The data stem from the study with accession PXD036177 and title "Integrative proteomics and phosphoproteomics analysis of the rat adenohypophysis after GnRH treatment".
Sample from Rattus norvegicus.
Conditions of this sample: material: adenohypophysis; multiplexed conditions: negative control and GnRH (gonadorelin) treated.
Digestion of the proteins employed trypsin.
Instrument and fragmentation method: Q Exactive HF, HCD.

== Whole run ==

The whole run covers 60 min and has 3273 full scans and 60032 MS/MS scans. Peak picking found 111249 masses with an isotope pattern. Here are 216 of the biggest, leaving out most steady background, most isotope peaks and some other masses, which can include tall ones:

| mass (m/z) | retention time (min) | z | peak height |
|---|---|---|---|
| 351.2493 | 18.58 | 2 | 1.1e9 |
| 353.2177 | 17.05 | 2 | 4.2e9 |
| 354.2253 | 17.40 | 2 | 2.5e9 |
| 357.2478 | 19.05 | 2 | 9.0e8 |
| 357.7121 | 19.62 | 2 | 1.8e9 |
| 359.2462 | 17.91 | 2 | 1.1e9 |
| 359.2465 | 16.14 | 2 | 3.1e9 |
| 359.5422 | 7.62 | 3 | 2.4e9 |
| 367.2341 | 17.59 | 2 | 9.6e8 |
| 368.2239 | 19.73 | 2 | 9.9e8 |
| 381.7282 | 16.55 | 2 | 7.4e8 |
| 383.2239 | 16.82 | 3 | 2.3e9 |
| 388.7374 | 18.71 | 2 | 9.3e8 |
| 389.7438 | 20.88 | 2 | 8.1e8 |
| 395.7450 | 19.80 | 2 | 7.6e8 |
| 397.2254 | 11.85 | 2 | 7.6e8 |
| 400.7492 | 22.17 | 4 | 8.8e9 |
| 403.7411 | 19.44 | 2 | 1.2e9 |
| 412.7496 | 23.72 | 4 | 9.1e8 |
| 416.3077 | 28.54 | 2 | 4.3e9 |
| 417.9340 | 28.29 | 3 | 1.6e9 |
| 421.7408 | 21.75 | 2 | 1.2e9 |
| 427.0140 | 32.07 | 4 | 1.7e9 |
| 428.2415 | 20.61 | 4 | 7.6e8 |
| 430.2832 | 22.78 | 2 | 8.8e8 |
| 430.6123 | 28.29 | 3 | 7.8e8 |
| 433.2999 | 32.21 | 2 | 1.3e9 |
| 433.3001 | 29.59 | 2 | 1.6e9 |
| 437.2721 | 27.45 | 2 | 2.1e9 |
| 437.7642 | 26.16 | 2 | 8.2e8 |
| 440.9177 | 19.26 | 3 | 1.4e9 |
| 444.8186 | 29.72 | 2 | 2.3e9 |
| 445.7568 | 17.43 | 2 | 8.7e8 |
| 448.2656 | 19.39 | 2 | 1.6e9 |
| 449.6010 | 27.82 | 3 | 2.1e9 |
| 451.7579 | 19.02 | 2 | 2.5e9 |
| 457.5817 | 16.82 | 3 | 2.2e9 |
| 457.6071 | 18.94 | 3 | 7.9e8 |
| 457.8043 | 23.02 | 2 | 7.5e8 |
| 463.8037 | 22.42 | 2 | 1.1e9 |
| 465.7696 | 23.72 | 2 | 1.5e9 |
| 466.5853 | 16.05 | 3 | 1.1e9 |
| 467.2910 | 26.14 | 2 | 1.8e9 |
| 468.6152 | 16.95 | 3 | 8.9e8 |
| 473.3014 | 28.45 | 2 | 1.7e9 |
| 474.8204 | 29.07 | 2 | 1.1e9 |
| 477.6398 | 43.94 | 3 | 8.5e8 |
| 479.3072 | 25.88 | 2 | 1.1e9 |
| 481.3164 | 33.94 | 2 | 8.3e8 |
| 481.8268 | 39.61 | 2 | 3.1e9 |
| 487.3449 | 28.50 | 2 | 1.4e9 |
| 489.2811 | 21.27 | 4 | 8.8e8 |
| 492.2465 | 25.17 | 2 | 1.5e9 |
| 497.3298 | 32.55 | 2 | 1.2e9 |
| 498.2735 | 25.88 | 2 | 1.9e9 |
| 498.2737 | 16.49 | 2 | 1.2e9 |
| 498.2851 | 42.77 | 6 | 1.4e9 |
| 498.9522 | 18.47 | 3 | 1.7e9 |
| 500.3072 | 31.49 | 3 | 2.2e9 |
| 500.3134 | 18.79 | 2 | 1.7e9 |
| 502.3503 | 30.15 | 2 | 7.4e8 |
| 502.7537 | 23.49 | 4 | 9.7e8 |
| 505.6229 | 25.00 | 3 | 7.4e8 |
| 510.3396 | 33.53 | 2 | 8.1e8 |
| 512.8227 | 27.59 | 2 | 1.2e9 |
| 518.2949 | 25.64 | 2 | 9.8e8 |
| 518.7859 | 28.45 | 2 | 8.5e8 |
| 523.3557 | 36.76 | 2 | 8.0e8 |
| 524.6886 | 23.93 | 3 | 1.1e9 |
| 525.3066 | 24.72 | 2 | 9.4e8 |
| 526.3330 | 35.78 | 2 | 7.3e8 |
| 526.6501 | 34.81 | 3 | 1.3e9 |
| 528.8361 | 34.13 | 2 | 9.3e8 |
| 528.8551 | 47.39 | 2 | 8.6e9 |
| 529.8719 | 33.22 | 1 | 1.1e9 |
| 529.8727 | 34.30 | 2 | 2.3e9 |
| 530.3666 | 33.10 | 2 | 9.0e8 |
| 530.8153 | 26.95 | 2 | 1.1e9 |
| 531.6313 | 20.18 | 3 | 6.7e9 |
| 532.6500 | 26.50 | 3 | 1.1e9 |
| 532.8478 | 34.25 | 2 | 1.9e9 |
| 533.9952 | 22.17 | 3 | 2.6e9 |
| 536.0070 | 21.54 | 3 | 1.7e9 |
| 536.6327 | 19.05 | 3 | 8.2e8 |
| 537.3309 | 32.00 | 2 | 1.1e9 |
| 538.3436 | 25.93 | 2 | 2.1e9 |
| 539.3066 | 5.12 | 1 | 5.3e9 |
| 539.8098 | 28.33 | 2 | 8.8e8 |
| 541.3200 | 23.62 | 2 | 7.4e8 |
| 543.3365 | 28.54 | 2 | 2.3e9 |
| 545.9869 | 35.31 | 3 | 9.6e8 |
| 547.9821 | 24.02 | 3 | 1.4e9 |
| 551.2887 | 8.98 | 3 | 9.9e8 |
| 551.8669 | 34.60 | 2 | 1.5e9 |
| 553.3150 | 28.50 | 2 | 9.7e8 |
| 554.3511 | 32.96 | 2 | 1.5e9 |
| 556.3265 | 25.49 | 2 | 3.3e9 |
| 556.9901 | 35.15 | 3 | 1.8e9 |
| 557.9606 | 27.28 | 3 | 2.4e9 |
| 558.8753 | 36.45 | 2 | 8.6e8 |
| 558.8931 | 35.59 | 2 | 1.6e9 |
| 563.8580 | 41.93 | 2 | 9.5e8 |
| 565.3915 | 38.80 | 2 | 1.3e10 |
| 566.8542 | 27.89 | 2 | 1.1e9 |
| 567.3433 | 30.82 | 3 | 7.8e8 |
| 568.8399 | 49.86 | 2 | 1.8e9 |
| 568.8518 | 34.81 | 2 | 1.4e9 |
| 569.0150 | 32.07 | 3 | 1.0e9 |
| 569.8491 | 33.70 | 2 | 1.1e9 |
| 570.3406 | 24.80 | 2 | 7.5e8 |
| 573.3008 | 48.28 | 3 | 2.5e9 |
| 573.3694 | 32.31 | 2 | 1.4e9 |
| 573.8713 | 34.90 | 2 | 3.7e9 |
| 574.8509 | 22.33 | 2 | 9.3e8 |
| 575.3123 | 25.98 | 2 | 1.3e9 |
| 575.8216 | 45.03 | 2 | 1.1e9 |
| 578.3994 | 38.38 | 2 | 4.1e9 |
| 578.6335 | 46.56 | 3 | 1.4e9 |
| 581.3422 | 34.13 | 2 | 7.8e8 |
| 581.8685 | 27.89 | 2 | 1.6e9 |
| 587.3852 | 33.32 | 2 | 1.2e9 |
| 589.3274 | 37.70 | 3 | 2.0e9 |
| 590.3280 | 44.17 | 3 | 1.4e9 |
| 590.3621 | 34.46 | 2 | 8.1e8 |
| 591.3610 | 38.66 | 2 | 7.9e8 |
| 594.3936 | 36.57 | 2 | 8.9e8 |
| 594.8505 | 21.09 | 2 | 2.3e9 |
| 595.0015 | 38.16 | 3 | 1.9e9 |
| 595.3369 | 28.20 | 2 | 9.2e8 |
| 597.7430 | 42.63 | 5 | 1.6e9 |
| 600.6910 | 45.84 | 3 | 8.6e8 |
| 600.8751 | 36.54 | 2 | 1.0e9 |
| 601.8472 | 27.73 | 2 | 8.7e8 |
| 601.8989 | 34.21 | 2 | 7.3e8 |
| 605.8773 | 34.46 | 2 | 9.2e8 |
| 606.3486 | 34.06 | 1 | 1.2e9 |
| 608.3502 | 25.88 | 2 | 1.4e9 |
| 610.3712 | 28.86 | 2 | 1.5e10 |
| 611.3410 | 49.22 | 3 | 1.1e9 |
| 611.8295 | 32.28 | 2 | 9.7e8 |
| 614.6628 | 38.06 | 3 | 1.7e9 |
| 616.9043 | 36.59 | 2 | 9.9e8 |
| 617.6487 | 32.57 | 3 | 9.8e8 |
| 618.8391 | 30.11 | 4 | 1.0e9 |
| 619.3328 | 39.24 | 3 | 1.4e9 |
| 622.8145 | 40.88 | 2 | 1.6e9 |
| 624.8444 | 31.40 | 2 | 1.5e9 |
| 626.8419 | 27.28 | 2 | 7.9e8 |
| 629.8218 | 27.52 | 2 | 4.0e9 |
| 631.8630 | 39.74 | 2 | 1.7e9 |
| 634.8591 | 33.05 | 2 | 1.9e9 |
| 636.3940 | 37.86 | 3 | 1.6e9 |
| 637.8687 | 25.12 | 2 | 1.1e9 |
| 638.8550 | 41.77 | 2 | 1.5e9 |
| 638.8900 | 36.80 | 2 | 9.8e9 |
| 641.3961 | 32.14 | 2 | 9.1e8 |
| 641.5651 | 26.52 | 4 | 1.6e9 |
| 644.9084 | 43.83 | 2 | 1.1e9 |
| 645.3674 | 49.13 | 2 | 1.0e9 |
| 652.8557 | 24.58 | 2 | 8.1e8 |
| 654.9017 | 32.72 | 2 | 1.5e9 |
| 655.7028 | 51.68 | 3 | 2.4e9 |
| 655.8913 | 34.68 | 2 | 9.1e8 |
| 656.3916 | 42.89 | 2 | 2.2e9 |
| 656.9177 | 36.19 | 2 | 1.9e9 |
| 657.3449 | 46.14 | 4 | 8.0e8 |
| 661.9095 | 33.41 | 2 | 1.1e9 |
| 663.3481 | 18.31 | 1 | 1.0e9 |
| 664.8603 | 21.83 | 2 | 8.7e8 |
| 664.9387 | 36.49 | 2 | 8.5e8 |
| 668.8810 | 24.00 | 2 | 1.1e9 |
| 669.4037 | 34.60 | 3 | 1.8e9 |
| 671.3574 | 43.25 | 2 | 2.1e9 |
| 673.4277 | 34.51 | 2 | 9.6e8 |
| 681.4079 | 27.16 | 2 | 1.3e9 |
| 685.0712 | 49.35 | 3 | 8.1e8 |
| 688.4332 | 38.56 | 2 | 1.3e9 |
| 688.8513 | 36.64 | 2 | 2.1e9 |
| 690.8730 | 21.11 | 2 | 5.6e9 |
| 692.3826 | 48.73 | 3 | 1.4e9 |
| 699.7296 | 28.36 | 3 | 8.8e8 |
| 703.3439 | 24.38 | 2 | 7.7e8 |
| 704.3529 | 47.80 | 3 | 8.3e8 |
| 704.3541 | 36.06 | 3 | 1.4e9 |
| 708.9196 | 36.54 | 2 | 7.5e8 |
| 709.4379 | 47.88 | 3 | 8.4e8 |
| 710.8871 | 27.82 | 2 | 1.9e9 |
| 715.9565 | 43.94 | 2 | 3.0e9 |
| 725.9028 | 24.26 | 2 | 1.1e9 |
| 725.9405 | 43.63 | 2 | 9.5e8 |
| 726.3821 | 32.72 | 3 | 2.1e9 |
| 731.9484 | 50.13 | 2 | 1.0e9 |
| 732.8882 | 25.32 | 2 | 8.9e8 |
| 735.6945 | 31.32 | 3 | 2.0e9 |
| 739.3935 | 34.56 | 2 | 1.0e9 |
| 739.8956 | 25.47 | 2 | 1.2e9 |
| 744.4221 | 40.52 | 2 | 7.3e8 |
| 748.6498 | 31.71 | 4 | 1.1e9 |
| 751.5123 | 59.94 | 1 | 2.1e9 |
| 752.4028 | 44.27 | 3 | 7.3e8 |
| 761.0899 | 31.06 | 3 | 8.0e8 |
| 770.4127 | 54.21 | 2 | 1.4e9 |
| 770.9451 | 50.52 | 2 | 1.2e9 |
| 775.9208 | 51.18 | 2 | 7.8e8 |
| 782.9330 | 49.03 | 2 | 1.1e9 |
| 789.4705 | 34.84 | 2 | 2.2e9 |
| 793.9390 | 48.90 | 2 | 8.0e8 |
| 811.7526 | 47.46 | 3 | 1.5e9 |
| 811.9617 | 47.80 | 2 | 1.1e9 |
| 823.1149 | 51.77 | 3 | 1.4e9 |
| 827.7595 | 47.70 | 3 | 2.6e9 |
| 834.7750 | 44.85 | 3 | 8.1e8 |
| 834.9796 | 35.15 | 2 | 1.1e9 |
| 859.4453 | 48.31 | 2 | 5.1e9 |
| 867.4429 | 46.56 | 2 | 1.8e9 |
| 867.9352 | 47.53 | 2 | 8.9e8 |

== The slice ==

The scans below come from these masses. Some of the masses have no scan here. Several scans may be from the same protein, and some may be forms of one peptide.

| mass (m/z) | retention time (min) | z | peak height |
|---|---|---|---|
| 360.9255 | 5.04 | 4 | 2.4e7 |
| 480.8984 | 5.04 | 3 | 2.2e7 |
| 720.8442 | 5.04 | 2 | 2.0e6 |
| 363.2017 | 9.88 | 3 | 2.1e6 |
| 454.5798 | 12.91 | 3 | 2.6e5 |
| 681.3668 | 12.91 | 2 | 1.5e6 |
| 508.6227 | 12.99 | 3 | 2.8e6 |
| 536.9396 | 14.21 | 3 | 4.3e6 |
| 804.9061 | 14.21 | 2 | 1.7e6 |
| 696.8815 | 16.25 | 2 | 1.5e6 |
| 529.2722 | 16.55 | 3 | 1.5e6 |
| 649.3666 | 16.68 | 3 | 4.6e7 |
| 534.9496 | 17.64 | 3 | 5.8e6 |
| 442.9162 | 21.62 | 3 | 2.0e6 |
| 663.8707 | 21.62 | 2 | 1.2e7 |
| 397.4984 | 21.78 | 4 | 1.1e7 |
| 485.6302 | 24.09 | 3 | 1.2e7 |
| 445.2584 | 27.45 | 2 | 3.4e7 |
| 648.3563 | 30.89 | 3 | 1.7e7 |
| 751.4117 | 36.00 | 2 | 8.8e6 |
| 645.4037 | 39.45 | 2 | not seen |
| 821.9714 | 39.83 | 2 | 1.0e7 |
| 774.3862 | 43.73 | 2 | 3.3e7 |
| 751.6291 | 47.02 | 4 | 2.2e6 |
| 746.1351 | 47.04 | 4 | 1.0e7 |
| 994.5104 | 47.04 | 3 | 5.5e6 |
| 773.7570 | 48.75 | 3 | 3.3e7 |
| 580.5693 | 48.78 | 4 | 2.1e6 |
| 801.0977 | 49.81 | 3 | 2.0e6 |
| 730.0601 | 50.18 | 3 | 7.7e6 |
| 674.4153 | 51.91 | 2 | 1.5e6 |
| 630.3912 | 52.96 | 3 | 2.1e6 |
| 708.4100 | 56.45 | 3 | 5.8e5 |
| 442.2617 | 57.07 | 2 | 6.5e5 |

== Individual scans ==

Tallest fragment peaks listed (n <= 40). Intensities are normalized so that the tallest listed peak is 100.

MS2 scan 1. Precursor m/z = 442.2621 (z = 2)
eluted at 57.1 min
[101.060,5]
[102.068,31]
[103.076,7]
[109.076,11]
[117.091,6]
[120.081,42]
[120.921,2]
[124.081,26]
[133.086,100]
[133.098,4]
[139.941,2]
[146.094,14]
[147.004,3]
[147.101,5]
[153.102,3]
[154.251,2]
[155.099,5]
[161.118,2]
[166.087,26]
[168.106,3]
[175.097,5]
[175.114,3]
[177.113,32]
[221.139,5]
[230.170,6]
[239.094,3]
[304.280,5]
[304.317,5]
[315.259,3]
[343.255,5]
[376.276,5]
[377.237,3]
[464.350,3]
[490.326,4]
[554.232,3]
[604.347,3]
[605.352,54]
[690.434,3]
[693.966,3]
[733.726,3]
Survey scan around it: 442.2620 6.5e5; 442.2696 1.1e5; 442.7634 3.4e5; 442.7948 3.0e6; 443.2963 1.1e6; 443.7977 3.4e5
Fragment matches: none made
ID: unknown

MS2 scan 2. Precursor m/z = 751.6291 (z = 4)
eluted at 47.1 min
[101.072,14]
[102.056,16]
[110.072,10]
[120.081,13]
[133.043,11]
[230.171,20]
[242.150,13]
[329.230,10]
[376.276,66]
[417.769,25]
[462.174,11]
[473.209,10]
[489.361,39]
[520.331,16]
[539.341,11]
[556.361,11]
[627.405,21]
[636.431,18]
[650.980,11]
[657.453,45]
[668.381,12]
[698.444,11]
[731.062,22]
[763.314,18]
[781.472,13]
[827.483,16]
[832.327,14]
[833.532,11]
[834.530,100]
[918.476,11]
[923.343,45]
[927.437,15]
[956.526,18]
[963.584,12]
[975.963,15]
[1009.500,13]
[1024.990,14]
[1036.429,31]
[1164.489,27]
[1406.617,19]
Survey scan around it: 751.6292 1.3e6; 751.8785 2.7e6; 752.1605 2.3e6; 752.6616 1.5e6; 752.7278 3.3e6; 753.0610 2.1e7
Fragment matches: [(927.437, "y18++"), (975.963, "y19++ +P"), (556.361, "b4+"), (627.405, "b5+ +A"), (698.444, "b6+ +A"), (827.483, "b7+ +E"), (956.526, "b8+ +E"), (101.072, "Imm-Q"), (102.056, "Imm-E"), (120.081, "Imm-F"), (230.171, "intact tag")]
ID: [TMT6plex]-ALAAAAEEPPPADTPAASVSAFDLGEQR, carrying a sodium ion in place of a proton (+21.982 Da) at an undetermined site
Confidence: 40%
From: Centromere protein V (Cenpv, D4A9A3), if the peptide is right

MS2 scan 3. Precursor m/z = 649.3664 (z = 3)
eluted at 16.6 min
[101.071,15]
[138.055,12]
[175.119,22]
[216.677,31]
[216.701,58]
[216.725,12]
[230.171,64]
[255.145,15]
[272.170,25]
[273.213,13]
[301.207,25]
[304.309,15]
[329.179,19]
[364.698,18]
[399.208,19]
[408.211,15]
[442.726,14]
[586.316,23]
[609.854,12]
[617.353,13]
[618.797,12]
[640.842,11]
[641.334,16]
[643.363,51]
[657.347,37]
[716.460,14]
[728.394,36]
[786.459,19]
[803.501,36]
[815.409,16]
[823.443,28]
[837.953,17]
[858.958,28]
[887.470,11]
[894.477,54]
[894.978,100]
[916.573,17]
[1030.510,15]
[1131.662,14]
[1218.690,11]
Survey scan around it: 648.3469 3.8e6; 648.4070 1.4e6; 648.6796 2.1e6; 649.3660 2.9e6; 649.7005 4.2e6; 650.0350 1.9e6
Fragment matches: [(175.119, "y1+ +R"), (272.170, "y2+ +P"), (716.460, "y4+ +SK[TMT6plex]"), (803.501, "y5+ +S"), (916.573, "y6+ +L"), (1131.662, "y8+ +SQ"), (1218.690, "y9+ +S"), (609.854, "y9++"), (823.443, "y16++"), (301.207, "b1+ +[TMT6plex]-A"), (586.316, "b6+"), (657.347, "b7+ +A"), (728.394, "b8+ +A"), (815.409, "b9+ +S"), (1030.510, "b11+ +SQ"), (837.953, "b15++"), (255.145, "y2-NH3+"), (786.459, "y5-NH3+"), (273.213, "a1+"), (643.363, "prec-H2O+++"), (329.179, "int(SQL)"), (101.071, "Imm-Q"), (230.171, "intact tag")]
ID: [TMT6plex]-AGGGGGAASSQLSSK[TMT6plex]PR
Confidence: 99%
From: Centromere protein V (Cenpv, D4A9A3)

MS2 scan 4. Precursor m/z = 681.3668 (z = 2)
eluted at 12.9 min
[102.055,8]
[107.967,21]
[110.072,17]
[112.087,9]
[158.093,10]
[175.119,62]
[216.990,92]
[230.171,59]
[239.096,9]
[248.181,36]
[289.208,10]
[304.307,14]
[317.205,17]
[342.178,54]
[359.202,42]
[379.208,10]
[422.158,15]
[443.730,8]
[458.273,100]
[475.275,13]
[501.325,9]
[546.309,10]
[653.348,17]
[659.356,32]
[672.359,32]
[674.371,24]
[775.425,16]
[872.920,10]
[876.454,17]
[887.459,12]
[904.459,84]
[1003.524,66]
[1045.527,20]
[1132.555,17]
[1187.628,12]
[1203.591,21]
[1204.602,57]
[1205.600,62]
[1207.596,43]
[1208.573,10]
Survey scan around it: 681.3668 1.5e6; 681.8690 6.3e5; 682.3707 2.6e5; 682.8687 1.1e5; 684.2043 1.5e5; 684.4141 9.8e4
Fragment matches: [(175.119, "y1+ +R"), (359.202, "y3+ +PS"), (458.273, "y4+ +V"), (887.459, "y8+"), (1045.527, "y10+ +GT"), (317.205, "b1+ +[TMT6plex]-S"), (475.275, "b3+ +GT"), (546.309, "b4+ +A"), (674.371, "b5+ +Q"), (775.425, "b6+ +T"), (904.459, "b7+ +E"), (1003.524, "b8+ +V"), (1187.628, "b10+ +PS"), (158.093, "y1-NH3+"), (342.178, "y3-NH3+"), (289.208, "a1+"), (672.359, "prec-H2O++"), (102.055, "Imm-E"), (112.087, "Imm-R-NH3"), (230.171, "intact tag")]
ID: [TMT6plex]-SGTAQTEVPSR
Confidence: 99%
From: ADAMTS-like protein 4 (Adamtsl4, Q4FZU4)

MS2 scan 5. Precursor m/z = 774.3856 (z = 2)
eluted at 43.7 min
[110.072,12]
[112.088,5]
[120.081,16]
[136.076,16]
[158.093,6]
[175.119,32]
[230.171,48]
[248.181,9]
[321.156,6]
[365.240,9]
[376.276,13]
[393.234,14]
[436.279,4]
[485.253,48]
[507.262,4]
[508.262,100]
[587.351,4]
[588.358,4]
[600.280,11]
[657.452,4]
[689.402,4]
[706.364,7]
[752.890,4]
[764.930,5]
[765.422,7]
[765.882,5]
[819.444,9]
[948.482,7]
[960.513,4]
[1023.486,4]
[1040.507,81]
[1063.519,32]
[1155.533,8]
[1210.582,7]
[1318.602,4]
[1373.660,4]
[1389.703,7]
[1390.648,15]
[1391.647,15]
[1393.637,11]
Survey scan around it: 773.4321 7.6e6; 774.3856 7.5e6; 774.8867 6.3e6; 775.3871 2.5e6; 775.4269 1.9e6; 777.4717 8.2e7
Fragment matches: [(175.119, "y1+ +R"), (485.253, "y3+ +FY"), (600.280, "y4+ +D"), (1040.507, "y8+"), (1155.533, "y9+ +D"), (393.234, "b1+ +[TMT6plex]-Y"), (508.262, "b2+ +D"), (706.364, "b4+ +PT"), (819.444, "b5+ +I"), (948.482, "b6+ +E"), (1063.519, "b7+ +D"), (1210.582, "b8+ +F"), (1373.660, "b9+ +Y"), (158.093, "y1-NH3+"), (321.156, "y2-NH3+"), (1023.486, "y8-NH3+"), (365.240, "a1+"), (112.088, "Imm-R-NH3"), (120.081, "Imm-F"), (136.076, "Imm-Y"), (230.171, "intact tag")]
ID: [TMT6plex]-YDPTIEDFYR
Confidence: 99%
From: Ras-related protein Rap-2b (Rap2b, P61227)

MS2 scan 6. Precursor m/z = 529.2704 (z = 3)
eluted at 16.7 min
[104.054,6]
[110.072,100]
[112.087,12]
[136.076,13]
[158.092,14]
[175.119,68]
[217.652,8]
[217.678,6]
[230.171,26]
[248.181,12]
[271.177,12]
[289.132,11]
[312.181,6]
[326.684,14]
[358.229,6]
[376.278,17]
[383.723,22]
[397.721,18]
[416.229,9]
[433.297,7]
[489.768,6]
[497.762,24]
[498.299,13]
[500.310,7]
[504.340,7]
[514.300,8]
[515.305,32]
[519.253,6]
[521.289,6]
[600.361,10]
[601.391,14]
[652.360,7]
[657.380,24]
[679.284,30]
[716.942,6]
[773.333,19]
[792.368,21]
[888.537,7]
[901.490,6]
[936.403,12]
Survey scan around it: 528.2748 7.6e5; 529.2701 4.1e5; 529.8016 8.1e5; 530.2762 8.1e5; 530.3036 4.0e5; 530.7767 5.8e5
Fragment matches: [(175.119, "y1+ +R"), (519.253, "y4+ +ESQ"), (679.284, "y5+ +C[Carbamidomethyl]"), (792.368, "y6+ +L"), (358.229, "b1+ +[TMT6plex]-Q"), (600.361, "b3+ +LE"), (657.380, "b4+ +G"), (397.721, "b5++ +H"), (158.092, "y1-NH3+"), (110.072, "Imm-H"), (112.087, "Imm-R-NH3"), (230.171, "intact tag")]
ID: [TMT6plex]-QLEGHLC[Carbamidomethyl]ESQR
Confidence: 99%
From: Ciliary rootlet coiled-coil, rootletin family member 2 (Crocc2, A0A8I6ABS7)

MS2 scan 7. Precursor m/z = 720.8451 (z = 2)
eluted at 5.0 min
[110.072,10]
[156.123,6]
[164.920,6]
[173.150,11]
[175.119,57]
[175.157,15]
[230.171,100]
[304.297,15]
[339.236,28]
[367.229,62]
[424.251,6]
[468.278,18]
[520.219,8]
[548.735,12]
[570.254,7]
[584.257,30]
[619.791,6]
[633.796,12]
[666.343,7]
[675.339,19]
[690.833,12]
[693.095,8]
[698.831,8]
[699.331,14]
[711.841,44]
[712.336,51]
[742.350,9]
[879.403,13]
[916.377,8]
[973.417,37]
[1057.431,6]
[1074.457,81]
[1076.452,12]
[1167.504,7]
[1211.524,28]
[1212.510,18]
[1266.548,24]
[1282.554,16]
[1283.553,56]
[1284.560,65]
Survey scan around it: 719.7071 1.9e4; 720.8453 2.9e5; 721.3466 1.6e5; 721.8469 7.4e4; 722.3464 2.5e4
Fragment matches: [(175.119, "y1+ +R"), (699.331, "y6+"), (916.377, "y8+ +GC[Carbamidomethyl]"), (973.417, "y9+ +G"), (1074.457, "y10+ +T"), (367.229, "b1+ +[TMT6plex]-H"), (468.278, "b2+ +T"), (742.350, "b5+ +GGC[Carbamidomethyl]"), (879.403, "b6+ +H"), (520.219, "b7++ +C[Carbamidomethyl]"), (548.735, "b8++ +G"), (1167.504, "b9+ +A"), (584.257, "b9++"), (1266.548, "b10+ +V"), (633.796, "b10++"), (1057.431, "y10-NH3+"), (339.236, "a1+"), (711.841, "prec-H2O++"), (712.336, "prec-NH3++"), (110.072, "Imm-H"), (230.171, "intact tag")]
ID: [TMT6plex]-HTGGC[Carbamidomethyl]HC[Carbamidomethyl]GAVR
Confidence: 99%
From: Centromere protein V (Cenpv, D4A9A3)

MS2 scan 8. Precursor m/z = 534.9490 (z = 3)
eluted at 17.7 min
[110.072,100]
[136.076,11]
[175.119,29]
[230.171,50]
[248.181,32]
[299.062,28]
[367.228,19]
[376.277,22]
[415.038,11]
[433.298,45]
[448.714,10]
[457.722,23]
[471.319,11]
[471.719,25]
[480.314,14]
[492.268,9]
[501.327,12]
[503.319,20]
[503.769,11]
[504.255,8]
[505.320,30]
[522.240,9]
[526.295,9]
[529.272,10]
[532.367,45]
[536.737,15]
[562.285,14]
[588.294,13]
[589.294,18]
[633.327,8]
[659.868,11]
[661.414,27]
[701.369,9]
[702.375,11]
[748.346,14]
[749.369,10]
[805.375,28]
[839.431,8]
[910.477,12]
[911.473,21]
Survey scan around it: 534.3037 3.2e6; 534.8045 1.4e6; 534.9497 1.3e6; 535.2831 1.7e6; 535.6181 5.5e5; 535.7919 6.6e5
Fragment matches: [(376.277, "y1+ +K[TMT6plex]"), (433.298, "y2+ +G"), (532.367, "y3+ +V"), (661.414, "y4+ +E"), (633.327, "b4+"), (748.346, "b5+ +N[Deamidated]"), (805.375, "b6+ +G"), (471.719, "b7++ +H"), (110.072, "Imm-H"), (230.171, "intact tag")]
ID: [TMT6plex]-C[Carbamidomethyl]VGSN[Deamidated]GHEVGK[TMT6plex]
Confidence: 98%
From: ADAMTS-like protein 4 (Adamtsl4, Q4FZU4)

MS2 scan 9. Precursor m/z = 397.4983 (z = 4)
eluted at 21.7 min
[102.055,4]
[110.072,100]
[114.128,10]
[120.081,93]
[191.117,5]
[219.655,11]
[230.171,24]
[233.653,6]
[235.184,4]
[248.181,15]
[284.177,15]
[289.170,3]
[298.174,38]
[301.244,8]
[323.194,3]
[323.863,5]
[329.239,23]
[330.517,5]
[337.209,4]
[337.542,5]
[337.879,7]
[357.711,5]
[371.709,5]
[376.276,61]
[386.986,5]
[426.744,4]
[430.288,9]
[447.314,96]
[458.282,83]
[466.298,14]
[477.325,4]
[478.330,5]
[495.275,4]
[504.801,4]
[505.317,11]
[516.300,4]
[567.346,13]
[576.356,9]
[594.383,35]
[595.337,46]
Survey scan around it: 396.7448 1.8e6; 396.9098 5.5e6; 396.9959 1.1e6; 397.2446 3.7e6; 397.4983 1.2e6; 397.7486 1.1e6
Fragment matches: [(376.276, "y1+ +K[TMT6plex]"), (329.239, "b1+ +[TMT6plex]-V"), (458.282, "b2+ +E"), (595.337, "b3+ +H"), (298.174, "b3++"), (371.709, "b4++ +F"), (289.170, "b3-H2O++"), (301.244, "a1+"), (430.288, "a2+"), (567.346, "a3+"), (102.055, "Imm-E"), (110.072, "Imm-H"), (120.081, "Imm-F"), (230.171, "intact tag")]
ID: [TMT6plex]-VEHFVSILGK[TMT6plex]
Confidence: 90%
From: Volume-regulated anion channel subunit LRRC8D (Lrrc8d, Q5U308)

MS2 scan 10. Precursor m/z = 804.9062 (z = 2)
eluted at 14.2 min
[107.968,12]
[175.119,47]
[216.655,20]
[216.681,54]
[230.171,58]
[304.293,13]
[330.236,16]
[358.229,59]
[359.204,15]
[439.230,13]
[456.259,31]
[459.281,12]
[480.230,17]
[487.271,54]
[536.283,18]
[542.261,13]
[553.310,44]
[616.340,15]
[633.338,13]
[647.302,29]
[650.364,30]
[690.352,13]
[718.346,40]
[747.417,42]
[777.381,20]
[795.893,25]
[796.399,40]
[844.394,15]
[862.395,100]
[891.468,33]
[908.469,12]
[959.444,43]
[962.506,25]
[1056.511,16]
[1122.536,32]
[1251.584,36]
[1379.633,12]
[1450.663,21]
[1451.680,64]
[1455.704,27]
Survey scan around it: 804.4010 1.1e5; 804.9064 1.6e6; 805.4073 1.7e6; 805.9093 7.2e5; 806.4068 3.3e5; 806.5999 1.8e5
Fragment matches: [(175.119, "y1+ +R"), (359.204, "y3+ +PS"), (456.259, "y4+ +P"), (553.310, "y5+ +P"), (650.364, "y6+ +P"), (747.417, "y7+ +P"), (891.468, "y9+ +SG"), (962.506, "y10+ +A"), (1122.536, "y11+ +C[Carbamidomethyl]"), (1251.584, "y12+ +E"), (358.229, "b1+ +[TMT6plex]-Q"), (487.271, "b2+ +E"), (647.302, "b3+ +C[Carbamidomethyl]"), (718.346, "b4+ +A"), (862.395, "b6+ +SG"), (959.444, "b7+ +P"), (1056.511, "b8+ +P"), (439.230, "y4-NH3+"), (536.283, "y5-NH3+"), (633.338, "y6-NH3+"), (330.236, "a1+"), (459.281, "a2+"), (795.893, "prec-H2O++"), (796.399, "prec-NH3++"), (230.171, "intact tag")]
ID: [TMT6plex]-QEC[Carbamidomethyl]ASGPPPPPSR
Confidence: 99%
From: ADAMTS-like protein 4 (Adamtsl4, Q4FZU4)

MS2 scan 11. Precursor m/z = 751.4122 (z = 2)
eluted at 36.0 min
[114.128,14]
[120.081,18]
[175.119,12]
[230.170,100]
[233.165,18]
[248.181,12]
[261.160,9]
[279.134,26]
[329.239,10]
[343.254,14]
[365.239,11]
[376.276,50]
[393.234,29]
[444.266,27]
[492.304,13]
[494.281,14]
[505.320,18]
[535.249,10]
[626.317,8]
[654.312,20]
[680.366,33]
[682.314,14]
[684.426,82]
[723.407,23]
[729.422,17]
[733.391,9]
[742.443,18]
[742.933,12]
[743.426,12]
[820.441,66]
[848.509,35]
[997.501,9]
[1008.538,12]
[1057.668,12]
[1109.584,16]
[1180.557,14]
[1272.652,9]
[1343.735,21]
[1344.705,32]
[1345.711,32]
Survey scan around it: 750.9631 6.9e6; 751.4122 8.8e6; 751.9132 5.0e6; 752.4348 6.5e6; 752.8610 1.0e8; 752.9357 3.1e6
Fragment matches: [(376.276, "y1+ +K[TMT6plex]"), (505.320, "y2+ +E"), (848.509, "y5+ +PFV"), (1008.538, "y6+ +C[Carbamidomethyl]"), (1109.584, "y7+ +T"), (393.234, "b1+ +[TMT6plex]-Y"), (494.281, "b2+ +T"), (654.312, "b3+ +C[Carbamidomethyl]"), (997.501, "b6+ +PFV"), (365.239, "a1+"), (626.317, "a3+"), (120.081, "Imm-F"), (230.170, "intact tag")]
ID: [TMT6plex]-YTC[Carbamidomethyl]PFVEK[TMT6plex]
Confidence: 99%
From: Membrane-associated phosphatidylinositol transfer protein 1 (Pitpnm1, Q5U2N3)

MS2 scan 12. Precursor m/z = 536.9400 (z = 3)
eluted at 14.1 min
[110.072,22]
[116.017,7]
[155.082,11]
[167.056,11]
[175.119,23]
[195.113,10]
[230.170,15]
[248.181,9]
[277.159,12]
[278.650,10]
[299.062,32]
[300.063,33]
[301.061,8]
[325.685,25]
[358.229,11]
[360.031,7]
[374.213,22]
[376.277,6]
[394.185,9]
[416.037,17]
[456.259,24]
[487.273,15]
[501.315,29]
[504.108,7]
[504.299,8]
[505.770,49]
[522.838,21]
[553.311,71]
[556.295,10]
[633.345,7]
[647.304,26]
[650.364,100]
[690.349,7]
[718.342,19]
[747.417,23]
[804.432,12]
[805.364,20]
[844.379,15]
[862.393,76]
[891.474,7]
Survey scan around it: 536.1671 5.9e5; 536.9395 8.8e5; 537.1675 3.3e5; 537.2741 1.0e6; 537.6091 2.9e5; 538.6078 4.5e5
Same neutral mass as scan 10, at another charge and at about the same time. Recurring here: that scan's b4+, b6+, y1+, y4+, y5+, y6+, y7+ and y9+.
Fragment matches: [(175.119, "y1+ +R"), (456.259, "y4+ +PPS"), (553.311, "y5+ +P"), (277.159, "y5++"), (650.364, "y6+ +P"), (325.685, "y6++"), (747.417, "y7+ +P"), (374.213, "y7++"), (804.432, "y8+ +G"), (891.474, "y9+ +S"), (358.229, "b1+ +[TMT6plex]-Q"), (487.273, "b2+ +E"), (647.304, "b3+ +C[Carbamidomethyl]"), (718.342, "b4+ +A"), (862.393, "b6+ +SG"), (844.379, "b6-H2O+"), (690.349, "a4+"), (155.082, "int(GP)"), (195.113, "int(PP)"), (230.170, "intact tag")]
ID: [TMT6plex]-QEC[Carbamidomethyl]ASGPPPPPSR
Confidence: 99%
From: ADAMTS-like protein 4 (Adamtsl4, Q4FZU4)

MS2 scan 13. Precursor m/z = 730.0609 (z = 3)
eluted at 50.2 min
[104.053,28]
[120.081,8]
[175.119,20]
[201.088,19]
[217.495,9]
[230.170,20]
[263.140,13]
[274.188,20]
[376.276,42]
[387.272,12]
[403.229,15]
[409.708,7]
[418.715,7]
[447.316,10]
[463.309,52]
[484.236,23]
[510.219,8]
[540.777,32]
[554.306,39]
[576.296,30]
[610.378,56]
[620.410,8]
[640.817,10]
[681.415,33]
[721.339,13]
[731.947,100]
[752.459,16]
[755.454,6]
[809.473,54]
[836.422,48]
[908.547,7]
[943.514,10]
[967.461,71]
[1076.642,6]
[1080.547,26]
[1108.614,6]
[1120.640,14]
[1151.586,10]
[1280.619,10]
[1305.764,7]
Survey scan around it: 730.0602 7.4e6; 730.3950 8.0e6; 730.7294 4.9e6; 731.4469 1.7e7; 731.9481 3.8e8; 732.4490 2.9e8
Fragment matches: [(376.276, "y1+ +K[TMT6plex]"), (463.309, "y2+ +S"), (610.378, "y3+ +F"), (681.415, "y4+ +A"), (752.459, "y5+ +A"), (809.473, "y6+ +G"), (908.547, "y7+ +V"), (1108.614, "y9+ +AE"), (836.422, "b6+"), (967.461, "b7+ +M"), (1080.547, "b8+ +I"), (1151.586, "b9+ +A"), (1280.619, "b10+ +E"), (201.088, "int(AE)"), (104.053, "Imm-M"), (120.081, "Imm-F"), (230.170, "intact tag")]
ID: [TMT6plex]-STTTTDMIAEVGAAFSK[TMT6plex]
Confidence: 99%
From: ATP-dependent (S)-NAD(P)H-hydrate dehydratase (Naxd, D4AAT7)

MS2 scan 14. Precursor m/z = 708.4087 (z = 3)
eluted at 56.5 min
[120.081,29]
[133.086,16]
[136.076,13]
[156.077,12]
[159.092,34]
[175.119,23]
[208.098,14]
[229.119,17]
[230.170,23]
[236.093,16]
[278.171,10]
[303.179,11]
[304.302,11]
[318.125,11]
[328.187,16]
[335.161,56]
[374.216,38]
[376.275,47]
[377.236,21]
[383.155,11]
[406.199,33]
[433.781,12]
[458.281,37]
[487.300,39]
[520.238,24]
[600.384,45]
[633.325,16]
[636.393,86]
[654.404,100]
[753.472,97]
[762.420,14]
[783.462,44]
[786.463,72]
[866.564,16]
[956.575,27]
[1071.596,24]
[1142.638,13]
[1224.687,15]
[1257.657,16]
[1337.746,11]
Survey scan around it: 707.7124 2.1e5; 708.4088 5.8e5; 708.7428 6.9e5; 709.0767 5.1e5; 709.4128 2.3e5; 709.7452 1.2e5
Fragment matches: [(175.119, "y1+ +R"), (303.179, "y2+ +Q"), (374.216, "y3+ +A"), (487.300, "y4+ +I"), (600.384, "y5+ +L"), (786.463, "y6+ +W"), (956.575, "y8+ +GL"), (1071.596, "y9+ +D"), (1142.638, "y10+ +A"), (1257.657, "y11+ +D"), (458.281, "b2+ +[TMT6plex]-DI"), (654.404, "b4+ +PV"), (753.472, "b5+ +V"), (866.564, "b6+ +I"), (1337.746, "b11+"), (636.393, "b4-H2O+"), (229.119, "int(ID)"), (328.187, "int(VID)"), (159.092, "Imm-W"), (230.170, "intact tag")]
ID: [TMT6plex]-DIPVVIDADGLWLIAQR
Confidence: 99%
From: ATP-dependent (S)-NAD(P)H-hydrate dehydratase (Naxd, D4AAT7)

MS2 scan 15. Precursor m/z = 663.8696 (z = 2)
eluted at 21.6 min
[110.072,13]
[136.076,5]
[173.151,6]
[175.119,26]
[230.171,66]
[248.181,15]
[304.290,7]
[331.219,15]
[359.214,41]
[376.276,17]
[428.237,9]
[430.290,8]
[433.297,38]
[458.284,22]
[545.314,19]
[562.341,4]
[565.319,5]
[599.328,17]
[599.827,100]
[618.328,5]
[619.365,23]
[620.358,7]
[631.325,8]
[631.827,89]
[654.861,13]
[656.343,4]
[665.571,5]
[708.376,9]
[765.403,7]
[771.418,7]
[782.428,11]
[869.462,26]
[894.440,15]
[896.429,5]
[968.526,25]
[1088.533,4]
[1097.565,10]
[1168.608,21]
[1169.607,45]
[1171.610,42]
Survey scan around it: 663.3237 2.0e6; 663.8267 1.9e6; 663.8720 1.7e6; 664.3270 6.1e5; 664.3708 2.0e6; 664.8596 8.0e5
Fragment matches: [(376.276, "y1+ +K[TMT6plex]"), (433.297, "y2+ +G"), (562.341, "y3+ +E"), (619.365, "y4+ +G"), (782.428, "y5+ +Y"), (869.462, "y6+ +S"), (968.526, "y7+ +V"), (359.214, "b1+ +[TMT6plex]-E"), (458.284, "b2+ +V"), (545.314, "b3+ +S"), (708.376, "b4+ +Y"), (765.403, "b5+ +G"), (894.440, "b6+ +E"), (331.219, "a1+"), (430.290, "a2+"), (654.861, "prec-H2O++"), (136.076, "Imm-Y"), (230.171, "intact tag")]
ID: [TMT6plex]-EVSYGEGK[TMT6plex]
Confidence: 99%
From: Ras-related protein Rap-2b (Rap2b, P61227)

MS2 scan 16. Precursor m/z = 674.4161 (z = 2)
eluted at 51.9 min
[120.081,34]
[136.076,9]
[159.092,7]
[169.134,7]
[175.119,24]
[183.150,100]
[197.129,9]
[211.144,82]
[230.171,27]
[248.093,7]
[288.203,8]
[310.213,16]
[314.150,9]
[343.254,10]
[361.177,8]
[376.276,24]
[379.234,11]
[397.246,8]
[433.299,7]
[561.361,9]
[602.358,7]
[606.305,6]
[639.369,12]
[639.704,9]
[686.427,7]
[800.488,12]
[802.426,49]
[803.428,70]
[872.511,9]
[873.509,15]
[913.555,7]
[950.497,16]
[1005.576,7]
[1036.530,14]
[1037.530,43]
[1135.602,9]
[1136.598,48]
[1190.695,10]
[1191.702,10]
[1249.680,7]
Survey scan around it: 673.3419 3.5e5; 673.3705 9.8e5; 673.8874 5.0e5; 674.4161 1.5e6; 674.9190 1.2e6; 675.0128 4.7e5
Fragment matches: [(175.119, "y1+ +R"), (288.203, "y2+ +L"), (1005.576, "y8+"), (343.254, "b1+ +[TMT6plex]-L"), (686.427, "b4+ +LTE"), (913.555, "b6+ +LN"), (120.081, "Imm-F"), (230.171, "intact tag")]
ID: [TMT6plex]-LLTELNFLR
Confidence: 90%
From: Tripartite motif-containing protein 46 (Trim46, A0A0G2JXN2)

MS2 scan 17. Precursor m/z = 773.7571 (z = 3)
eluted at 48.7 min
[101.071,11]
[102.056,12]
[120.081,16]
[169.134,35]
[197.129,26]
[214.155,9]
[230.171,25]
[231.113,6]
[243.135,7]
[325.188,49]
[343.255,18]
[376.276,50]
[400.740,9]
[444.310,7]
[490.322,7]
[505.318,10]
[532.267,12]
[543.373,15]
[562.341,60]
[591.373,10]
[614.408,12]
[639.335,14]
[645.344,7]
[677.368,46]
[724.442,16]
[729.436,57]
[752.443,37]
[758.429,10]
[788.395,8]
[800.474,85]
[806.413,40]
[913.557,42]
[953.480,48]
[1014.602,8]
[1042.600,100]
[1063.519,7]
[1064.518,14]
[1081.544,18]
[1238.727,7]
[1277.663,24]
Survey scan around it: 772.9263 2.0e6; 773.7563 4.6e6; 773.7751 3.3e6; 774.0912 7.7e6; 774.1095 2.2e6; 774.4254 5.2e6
Fragment matches: [(376.276, "y1+ +K[TMT6plex]"), (505.318, "y2+ +E"), (562.341, "y3+ +G"), (677.368, "y4+ +D"), (806.413, "y5+ +E"), (953.480, "y6+ +F"), (1081.544, "y7+ +Q"), (1277.663, "y9+ +PV"), (639.335, "y9++"), (343.255, "b1+ +[TMT6plex]-L"), (543.373, "b3+ +TV"), (614.408, "b4+ +A"), (729.436, "b5+ +D"), (800.474, "b6+ +A"), (913.557, "b7+ +L"), (1042.600, "b8+ +E"), (1238.727, "b10+ +PV"), (788.395, "y5-H2O+"), (1063.519, "y7-H2O+"), (1064.518, "y7-NH3+"), (532.267, "y7-H2O++"), (1014.602, "a8+"), (169.134, "int(PV-CO)"), (197.129, "int(PV)"), (243.135, "int(LE)"), (325.188, "int(PVQ)"), (101.071, "Imm-Q"), (102.056, "Imm-E"), (120.081, "Imm-F"), (230.171, "intact tag")]
ID: [TMT6plex]-LTVADALEPVQFEDGEK[TMT6plex]
Confidence: 99%
From: cAMP-dependent protein kinase type I-beta regulatory subunit (Prkar1b, P81377)

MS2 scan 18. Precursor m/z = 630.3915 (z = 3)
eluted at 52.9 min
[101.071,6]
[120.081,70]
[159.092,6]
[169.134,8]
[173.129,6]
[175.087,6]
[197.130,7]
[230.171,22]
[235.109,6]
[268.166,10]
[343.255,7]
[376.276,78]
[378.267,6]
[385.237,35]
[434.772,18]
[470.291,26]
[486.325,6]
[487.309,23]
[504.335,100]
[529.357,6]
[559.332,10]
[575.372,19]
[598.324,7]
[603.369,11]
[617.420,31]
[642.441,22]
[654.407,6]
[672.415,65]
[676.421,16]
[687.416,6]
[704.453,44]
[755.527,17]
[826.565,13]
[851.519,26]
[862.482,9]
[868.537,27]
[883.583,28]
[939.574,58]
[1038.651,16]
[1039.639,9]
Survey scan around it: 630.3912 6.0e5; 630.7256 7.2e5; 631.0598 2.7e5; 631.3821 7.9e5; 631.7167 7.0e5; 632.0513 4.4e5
Fragment matches: [(376.276, "y1+ +K[TMT6plex]"), (504.335, "y2+ +Q"), (617.420, "y3+ +L"), (704.453, "y4+ +S"), (851.519, "y5+ +F"), (343.255, "b1+ +[TMT6plex]-L"), (559.332, "b3+ +ES"), (672.415, "b4+ +L"), (868.537, "b6+ +PV"), (939.574, "b7+ +A"), (1038.651, "b8+ +V"), (486.325, "y2-H2O+"), (487.309, "y2-NH3+"), (654.407, "b4-H2O+"), (169.134, "int(PV-CO)"), (197.130, "int(PV)"), (235.109, "int(FS)"), (268.166, "int(PVA)"), (101.071, "Imm-Q"), (120.081, "Imm-F"), (230.171, "intact tag")]
ID: [TMT6plex]-LESLPVAVFSLQK[TMT6plex]
Confidence: 99%
From: Volume-regulated anion channel subunit LRRC8D (Lrrc8d, Q5U308)

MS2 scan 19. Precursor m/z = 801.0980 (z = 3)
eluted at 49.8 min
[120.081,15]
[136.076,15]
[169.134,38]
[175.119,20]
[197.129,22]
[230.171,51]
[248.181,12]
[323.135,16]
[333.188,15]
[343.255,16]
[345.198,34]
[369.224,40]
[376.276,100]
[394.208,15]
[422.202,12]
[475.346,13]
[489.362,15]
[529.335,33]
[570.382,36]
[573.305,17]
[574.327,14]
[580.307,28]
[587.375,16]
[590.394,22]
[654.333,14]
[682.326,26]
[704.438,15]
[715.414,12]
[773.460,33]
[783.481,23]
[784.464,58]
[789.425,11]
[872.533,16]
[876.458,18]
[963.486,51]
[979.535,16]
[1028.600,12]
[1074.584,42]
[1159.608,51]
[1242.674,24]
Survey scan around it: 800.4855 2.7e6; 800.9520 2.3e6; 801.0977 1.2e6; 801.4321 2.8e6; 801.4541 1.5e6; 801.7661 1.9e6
Fragment matches: [(175.119, "y1+ +R"), (333.188, "y3+ +SA"), (574.327, "y6+ +AAV"), (789.425, "y8+ +SQ"), (876.458, "y9+ +S"), (963.486, "y10+ +S"), (1159.608, "y12+ +PV"), (580.307, "y12++"), (343.255, "b1+ +[TMT6plex]-L"), (529.335, "b2+ +W"), (773.460, "b4+ +PF"), (872.533, "b5+ +V"), (1074.584, "b7+ +SD"), (1242.674, "b9+ +PA"), (120.081, "Imm-F"), (230.171, "intact tag")]
ID: [TMT6plex]-LWPFVSDPAPVSSSQAAVSAR
Confidence: 99%
From: Syntaxin binding protein 2 (Stxbp2, A0A8I5ZT02)

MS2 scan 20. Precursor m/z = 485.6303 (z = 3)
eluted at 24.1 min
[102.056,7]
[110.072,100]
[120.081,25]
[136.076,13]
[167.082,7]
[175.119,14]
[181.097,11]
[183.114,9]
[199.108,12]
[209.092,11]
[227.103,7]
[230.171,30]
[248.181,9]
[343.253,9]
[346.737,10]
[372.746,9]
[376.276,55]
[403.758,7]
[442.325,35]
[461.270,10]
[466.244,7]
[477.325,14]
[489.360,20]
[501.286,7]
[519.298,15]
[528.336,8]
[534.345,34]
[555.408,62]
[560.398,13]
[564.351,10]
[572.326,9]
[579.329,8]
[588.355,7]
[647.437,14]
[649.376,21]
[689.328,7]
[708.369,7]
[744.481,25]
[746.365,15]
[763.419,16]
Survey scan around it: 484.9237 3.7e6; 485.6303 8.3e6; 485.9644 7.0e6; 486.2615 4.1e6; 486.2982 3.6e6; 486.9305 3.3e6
Fragment matches: [(376.276, "y1+ +K[TMT6plex]"), (477.325, "y2+ +T"), (534.345, "y3+ +G"), (649.376, "y4+ +D"), (763.419, "y5+ +N"), (343.253, "b1+ +[TMT6plex]-L"), (442.325, "b2+ +V"), (555.408, "b3+ +I"), (346.737, "b4++ +H"), (403.758, "b5++ +N"), (461.270, "b6++ +D"), (110.072, "Imm-H"), (230.171, "intact tag")]
ID: [TMT6plex]-LVIHNDGTK[TMT6plex]
Confidence: 99%
From: Volume-regulated anion channel subunit LRRC8D (Lrrc8d, Q5U308)
Probably mixed in: [TMT6plex]-STTPEELYQR, 3+, precursor 484.92. Ions: y1+ 175.119, y3+ 466.244, b3+ 519.298, y4+ 579.329, y5+ 708.369

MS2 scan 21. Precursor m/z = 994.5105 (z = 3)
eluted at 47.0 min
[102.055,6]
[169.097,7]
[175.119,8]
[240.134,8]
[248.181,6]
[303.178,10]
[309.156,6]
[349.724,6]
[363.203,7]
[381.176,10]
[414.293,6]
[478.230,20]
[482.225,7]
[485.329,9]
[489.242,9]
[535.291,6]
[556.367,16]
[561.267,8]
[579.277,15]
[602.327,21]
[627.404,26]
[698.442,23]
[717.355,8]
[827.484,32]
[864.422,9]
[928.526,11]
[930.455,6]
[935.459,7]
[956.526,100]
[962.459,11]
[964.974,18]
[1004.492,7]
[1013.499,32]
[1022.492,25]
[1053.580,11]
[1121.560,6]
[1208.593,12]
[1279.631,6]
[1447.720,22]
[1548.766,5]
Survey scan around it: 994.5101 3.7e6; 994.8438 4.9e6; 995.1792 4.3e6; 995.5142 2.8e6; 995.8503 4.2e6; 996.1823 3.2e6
Fragment matches: [(175.119, "y1+ +R"), (303.178, "y2+ +Q"), (489.242, "y4+ +GE"), (602.327, "y5+ +L"), (717.355, "y6+ +D"), (864.422, "y7+ +F"), (935.459, "y8+ +A"), (1022.492, "y9+ +S"), (1121.560, "y10+ +V"), (1208.593, "y11+ +S"), (1279.631, "y12+ +A"), (1447.720, "y14+ +PA"), (1548.766, "y15+ +T"), (964.974, "y19++"), (1013.499, "y20++ +P"), (414.293, "b2+ +[TMT6plex]-AL"), (485.329, "b3+ +A"), (556.367, "b4+ +A"), (627.404, "b5+ +A"), (698.442, "b6+ +A"), (827.484, "b7+ +E"), (956.526, "b8+ +E"), (1053.580, "b9+ +P"), (928.526, "a8+"), (169.097, "int(PA)"), (240.134, "int(PAA)"), (363.203, "int(PPPA)"), (381.176, "int(PPAD)"), (478.230, "int(PPPAD)"), (482.225, "int(PPADT)"), (579.277, "int(PPPADT)"), (102.055, "Imm-E")]
ID: [TMT6plex]-ALAAAAEEPPPADTPAASVSAFDLGEQR
Confidence: 99%
From: Centromere protein V (Cenpv, D4A9A3)

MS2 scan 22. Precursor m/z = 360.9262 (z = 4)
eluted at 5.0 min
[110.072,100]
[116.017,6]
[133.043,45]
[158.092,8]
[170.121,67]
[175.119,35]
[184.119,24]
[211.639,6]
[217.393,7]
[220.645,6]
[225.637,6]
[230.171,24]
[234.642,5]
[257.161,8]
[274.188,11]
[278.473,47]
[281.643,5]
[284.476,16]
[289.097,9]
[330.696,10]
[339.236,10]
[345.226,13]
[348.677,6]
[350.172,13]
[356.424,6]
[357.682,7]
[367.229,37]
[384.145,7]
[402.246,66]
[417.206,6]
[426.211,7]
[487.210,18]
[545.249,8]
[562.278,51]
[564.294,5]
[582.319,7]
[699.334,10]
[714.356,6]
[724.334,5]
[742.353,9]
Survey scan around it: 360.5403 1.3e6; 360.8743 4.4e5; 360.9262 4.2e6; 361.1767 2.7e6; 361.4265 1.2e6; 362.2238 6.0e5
Same neutral mass as scan 7, at another charge and at about the same time. Recurring here: that scan's b1+, b5+, y1+ and y6+.
Fragment matches: [(175.119, "y1+ +R"), (274.188, "y2+ +V"), (345.226, "y3+ +A"), (402.246, "y4+ +G"), (562.278, "y5+ +C[Carbamidomethyl]"), (281.643, "y5++"), (699.334, "y6+ +H"), (350.172, "y6++"), (487.210, "y9++ +GGC[Carbamidomethyl]"), (367.229, "b1+ +[TMT6plex]-H"), (184.119, "b1++"), (234.642, "b2++ +T"), (582.319, "b4+ +GG"), (742.353, "b5+ +C[Carbamidomethyl]"), (158.092, "y1-NH3+"), (257.161, "y2-NH3+"), (545.249, "y5-NH3+"), (225.637, "b2-H2O++"), (724.334, "b5-H2O+"), (339.236, "a1+"), (714.356, "a5+"), (356.424, "prec-H2O++++"), (289.097, "int(C[Carbamidomethyl]GA)"), (110.072, "Imm-H"), (133.043, "Imm-C(cam)"), (230.171, "intact tag")]
ID: [TMT6plex]-HTGGC[Carbamidomethyl]HC[Carbamidomethyl]GAVR
Confidence: 99%
From: Centromere protein V (Cenpv, D4A9A3)

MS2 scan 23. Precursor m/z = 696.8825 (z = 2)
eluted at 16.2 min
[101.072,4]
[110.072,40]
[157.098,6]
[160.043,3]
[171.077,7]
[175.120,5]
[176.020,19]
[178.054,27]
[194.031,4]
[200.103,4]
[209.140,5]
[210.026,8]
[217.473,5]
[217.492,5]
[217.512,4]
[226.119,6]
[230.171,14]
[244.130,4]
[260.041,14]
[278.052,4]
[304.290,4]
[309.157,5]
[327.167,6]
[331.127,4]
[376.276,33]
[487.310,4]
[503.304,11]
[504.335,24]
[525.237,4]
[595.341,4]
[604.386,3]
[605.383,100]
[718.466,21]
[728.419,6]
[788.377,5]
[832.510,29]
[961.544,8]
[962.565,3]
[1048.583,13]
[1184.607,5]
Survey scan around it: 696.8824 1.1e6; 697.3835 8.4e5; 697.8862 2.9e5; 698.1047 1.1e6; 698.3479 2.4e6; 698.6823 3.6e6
Fragment matches: none made
ID: not identified

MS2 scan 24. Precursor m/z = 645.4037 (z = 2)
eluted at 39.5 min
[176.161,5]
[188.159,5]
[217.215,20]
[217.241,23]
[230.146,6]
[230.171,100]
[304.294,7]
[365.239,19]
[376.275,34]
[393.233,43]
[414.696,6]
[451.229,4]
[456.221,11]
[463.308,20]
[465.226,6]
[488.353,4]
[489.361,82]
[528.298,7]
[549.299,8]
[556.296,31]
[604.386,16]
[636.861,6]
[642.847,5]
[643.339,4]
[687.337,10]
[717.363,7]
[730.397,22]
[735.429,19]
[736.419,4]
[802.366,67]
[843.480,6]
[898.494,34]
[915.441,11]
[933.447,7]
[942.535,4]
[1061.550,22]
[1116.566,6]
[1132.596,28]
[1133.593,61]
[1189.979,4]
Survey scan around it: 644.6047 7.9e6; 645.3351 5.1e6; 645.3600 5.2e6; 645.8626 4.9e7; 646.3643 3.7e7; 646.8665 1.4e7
Fragment matches: none made
ID: not identified

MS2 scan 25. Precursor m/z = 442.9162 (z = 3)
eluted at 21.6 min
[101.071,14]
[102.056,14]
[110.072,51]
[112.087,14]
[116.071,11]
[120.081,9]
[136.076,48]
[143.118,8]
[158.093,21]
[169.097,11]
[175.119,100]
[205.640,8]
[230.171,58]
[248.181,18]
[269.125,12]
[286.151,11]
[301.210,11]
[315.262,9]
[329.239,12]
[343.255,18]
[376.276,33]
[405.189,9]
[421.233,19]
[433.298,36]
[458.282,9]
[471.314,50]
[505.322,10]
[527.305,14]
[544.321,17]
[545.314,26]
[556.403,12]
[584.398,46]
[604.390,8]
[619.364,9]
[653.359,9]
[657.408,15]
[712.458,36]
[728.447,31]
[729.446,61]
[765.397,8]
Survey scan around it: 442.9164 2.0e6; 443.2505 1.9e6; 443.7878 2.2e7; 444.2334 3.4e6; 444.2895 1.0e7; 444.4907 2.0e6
The same neutral mass as scan 15, at another charge and at about the same time. The peaks in common include scan 15's b2+, b3+, b5+, y1+, y2+ and y4+.
Fragment matches: [(376.276, "y1+ +K[TMT6plex]"), (433.298, "y2+ +G"), (619.364, "y4+ +GE"), (458.282, "b2+ +[TMT6plex]-EV"), (545.314, "b3+ +S"), (765.397, "b5+ +YG"), (527.305, "b3-H2O+"), (102.056, "Imm-E"), (136.076, "Imm-Y"), (230.171, "intact tag")]
ID: [TMT6plex]-EVSYGEGK[TMT6plex]
Confidence: 98%
From: Ras-related protein Rap-2b (Rap2b, P61227)

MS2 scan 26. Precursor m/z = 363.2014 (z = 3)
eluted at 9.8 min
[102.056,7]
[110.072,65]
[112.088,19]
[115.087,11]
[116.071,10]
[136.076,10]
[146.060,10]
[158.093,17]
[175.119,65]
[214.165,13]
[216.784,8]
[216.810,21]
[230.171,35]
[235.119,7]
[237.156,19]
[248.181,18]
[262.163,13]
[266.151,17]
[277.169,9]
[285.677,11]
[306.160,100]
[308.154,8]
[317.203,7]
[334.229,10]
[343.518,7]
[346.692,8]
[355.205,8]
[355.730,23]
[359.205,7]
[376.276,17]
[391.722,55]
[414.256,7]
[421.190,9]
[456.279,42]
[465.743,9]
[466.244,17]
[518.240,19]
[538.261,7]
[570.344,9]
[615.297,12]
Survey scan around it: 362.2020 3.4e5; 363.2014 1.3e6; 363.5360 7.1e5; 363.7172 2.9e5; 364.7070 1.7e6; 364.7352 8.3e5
Fragment matches: [(175.119, "y1+ +R"), (306.160, "y2+ +M"), (421.190, "y3+ +D"), (518.240, "y4+ +P"), (615.297, "y5+ +P"), (308.154, "y5++"), (317.203, "b1+ +[TMT6plex]-S"), (237.156, "b2++ +R"), (391.722, "b5++ +PPD"), (158.093, "y1-NH3+"), (456.279, "b2-NH3+"), (277.169, "b3-NH3++"), (466.244, "int(RPPD)"), (112.088, "Imm-R-NH3"), (230.171, "intact tag")]
ID: [TMT6plex]-SRPPDMR
Confidence: 99%
From: ADAMTS-like protein 4 (Adamtsl4, Q4FZU4)

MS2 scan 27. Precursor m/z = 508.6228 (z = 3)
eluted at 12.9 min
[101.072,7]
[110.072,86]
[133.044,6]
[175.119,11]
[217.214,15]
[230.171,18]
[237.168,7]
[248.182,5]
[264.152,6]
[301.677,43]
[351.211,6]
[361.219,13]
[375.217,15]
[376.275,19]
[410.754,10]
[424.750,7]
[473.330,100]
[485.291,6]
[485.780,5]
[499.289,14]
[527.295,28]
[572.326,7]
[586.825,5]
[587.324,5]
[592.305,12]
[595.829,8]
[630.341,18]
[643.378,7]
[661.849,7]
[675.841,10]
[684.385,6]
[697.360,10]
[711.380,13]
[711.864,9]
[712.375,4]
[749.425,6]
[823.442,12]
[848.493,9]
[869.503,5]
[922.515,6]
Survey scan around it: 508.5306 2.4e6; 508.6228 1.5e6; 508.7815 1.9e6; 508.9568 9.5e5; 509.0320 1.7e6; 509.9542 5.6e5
Fragment matches: [(175.119, "y1+ +R"), (527.295, "y5+"), (264.152, "y5++"), (823.442, "y8+ +PAQ"), (922.515, "y9+ +V"), (301.677, "b3++ +[TMT6plex]-RTD"), (351.211, "b4++ +V"), (869.503, "b6+ +PA"), (499.289, "b7++ +Q"), (684.385, "b4-NH3+"), (101.072, "Imm-Q"), (230.171, "intact tag")]
ID: [TMT6plex]-RTDVPAQPGPTR
Confidence: 90%
From: Tripartite motif-containing protein 46 (Trim46, A0A0G2JXN2)

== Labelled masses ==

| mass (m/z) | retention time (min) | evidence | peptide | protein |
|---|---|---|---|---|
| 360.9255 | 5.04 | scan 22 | [TMT6plex]-HTGGC[Carbamidomethyl]HC[Carbamidomethyl]GAVR | Cenpv |
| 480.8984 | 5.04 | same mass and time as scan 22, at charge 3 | [TMT6plex]-HTGGC[Carbamidomethyl]HC[Carbamidomethyl]GAVR | Cenpv |
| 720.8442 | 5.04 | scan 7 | [TMT6plex]-HTGGC[Carbamidomethyl]HC[Carbamidomethyl]GAVR | Cenpv |
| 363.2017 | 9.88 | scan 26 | [TMT6plex]-SRPPDMR | Adamtsl4 |
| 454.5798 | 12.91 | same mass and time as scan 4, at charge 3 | [TMT6plex]-SGTAQTEVPSR | Adamtsl4 |
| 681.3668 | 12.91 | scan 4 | [TMT6plex]-SGTAQTEVPSR | Adamtsl4 |
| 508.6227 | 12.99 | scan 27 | [TMT6plex]-RTDVPAQPGPTR | Trim46 |
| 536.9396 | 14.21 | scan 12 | [TMT6plex]-QEC[Carbamidomethyl]ASGPPPPPSR | Adamtsl4 |
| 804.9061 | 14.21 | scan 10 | [TMT6plex]-QEC[Carbamidomethyl]ASGPPPPPSR | Adamtsl4 |
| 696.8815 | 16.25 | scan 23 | unassigned | - |
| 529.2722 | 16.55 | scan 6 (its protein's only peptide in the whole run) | [TMT6plex]-QLEGHLC[Carbamidomethyl]ESQR | Crocc2 (rests on one peptide) |
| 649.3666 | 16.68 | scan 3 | [TMT6plex]-AGGGGGAASSQLSSK[TMT6plex]PR | Cenpv |
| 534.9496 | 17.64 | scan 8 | [TMT6plex]-C[Carbamidomethyl]VGSN[Deamidated]GHEVGK[TMT6plex] | Adamtsl4 |
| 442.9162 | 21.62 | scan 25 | [TMT6plex]-EVSYGEGK[TMT6plex] | Rap2b |
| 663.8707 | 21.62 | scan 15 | [TMT6plex]-EVSYGEGK[TMT6plex] | Rap2b |
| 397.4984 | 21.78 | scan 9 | [TMT6plex]-VEHFVSILGK[TMT6plex] | Lrrc8d |
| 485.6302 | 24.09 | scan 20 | [TMT6plex]-LVIHNDGTK[TMT6plex] | Lrrc8d |
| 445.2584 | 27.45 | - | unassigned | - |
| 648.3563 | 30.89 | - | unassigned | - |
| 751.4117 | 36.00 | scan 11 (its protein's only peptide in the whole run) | [TMT6plex]-YTC[Carbamidomethyl]PFVEK[TMT6plex] | Pitpnm1 (rests on one peptide) |
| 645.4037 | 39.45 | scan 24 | unassigned | - |
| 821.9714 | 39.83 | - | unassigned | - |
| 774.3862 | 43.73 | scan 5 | [TMT6plex]-YDPTIEDFYR | Rap2b |
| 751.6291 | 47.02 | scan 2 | [TMT6plex]-ALAAAAEEPPPADTPAASVSAFDLGEQR with a sodium ion in place of a proton (+21.982 Da) (unlocalised) (only a guess) | Cenpv, if the peptide is right |
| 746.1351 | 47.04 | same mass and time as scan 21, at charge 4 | [TMT6plex]-ALAAAAEEPPPADTPAASVSAFDLGEQR | Cenpv |
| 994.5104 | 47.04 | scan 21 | [TMT6plex]-ALAAAAEEPPPADTPAASVSAFDLGEQR | Cenpv |
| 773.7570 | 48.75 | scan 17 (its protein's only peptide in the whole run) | [TMT6plex]-LTVADALEPVQFEDGEK[TMT6plex] | Prkar1b (rests on one peptide) |
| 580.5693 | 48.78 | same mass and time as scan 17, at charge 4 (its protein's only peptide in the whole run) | [TMT6plex]-LTVADALEPVQFEDGEK[TMT6plex] | Prkar1b (rests on one peptide) |
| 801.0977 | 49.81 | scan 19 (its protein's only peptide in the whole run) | [TMT6plex]-LWPFVSDPAPVSSSQAAVSAR | Stxbp2 (rests on one peptide) |
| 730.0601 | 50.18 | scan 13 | [TMT6plex]-STTTTDMIAEVGAAFSK[TMT6plex] | Naxd |
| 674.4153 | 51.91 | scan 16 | [TMT6plex]-LLTELNFLR | Trim46 |
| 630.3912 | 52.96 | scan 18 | [TMT6plex]-LESLPVAVFSLQK[TMT6plex] | Lrrc8d |
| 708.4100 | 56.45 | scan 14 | [TMT6plex]-DIPVVIDADGLWLIAQR | Naxd |
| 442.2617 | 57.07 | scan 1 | unassigned | - |

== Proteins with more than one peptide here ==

- Scans 3, 7, 21 and 22: 3 peptides of Centromere protein V (Cenpv, D4A9A3). These scans cover residues 40-56, 63-90 and 123-133 of its 250 residues. Scan 2 may belong here too.
- Scans 4, 8, 10, 12 and 26: 4 peptides of ADAMTS-like protein 4 (Adamtsl4, Q4FZU4). These scans cover residues 222-232, 768-791 and 851-857 of its 1030 residues.
- Scans 5, 15 and 25: 2 peptides of Ras-related protein Rap-2b (Rap2b, P61227). These scans cover residues 32-41 and 125-132 of its 183 residues.
- Scans 9, 18 and 20: 3 peptides of Volume-regulated anion channel subunit LRRC8D (Lrrc8d, Q5U308). These scans cover residues 193-202, 616-624 and 718-730 of its 858 residues.
- Scans 13 and 14: 2 peptides of ATP-dependent (S)-NAD(P)H-hydrate dehydratase (Naxd, D4AAT7). These scans cover residues 171-187 and 323-339 of its 343 residues.
- Scans 16 and 27: 2 peptides of Tripartite motif-containing protein 46 (Trim46, A0A0G2JXN2). These scans cover residues 420-428 and 468-479 of its 759 residues.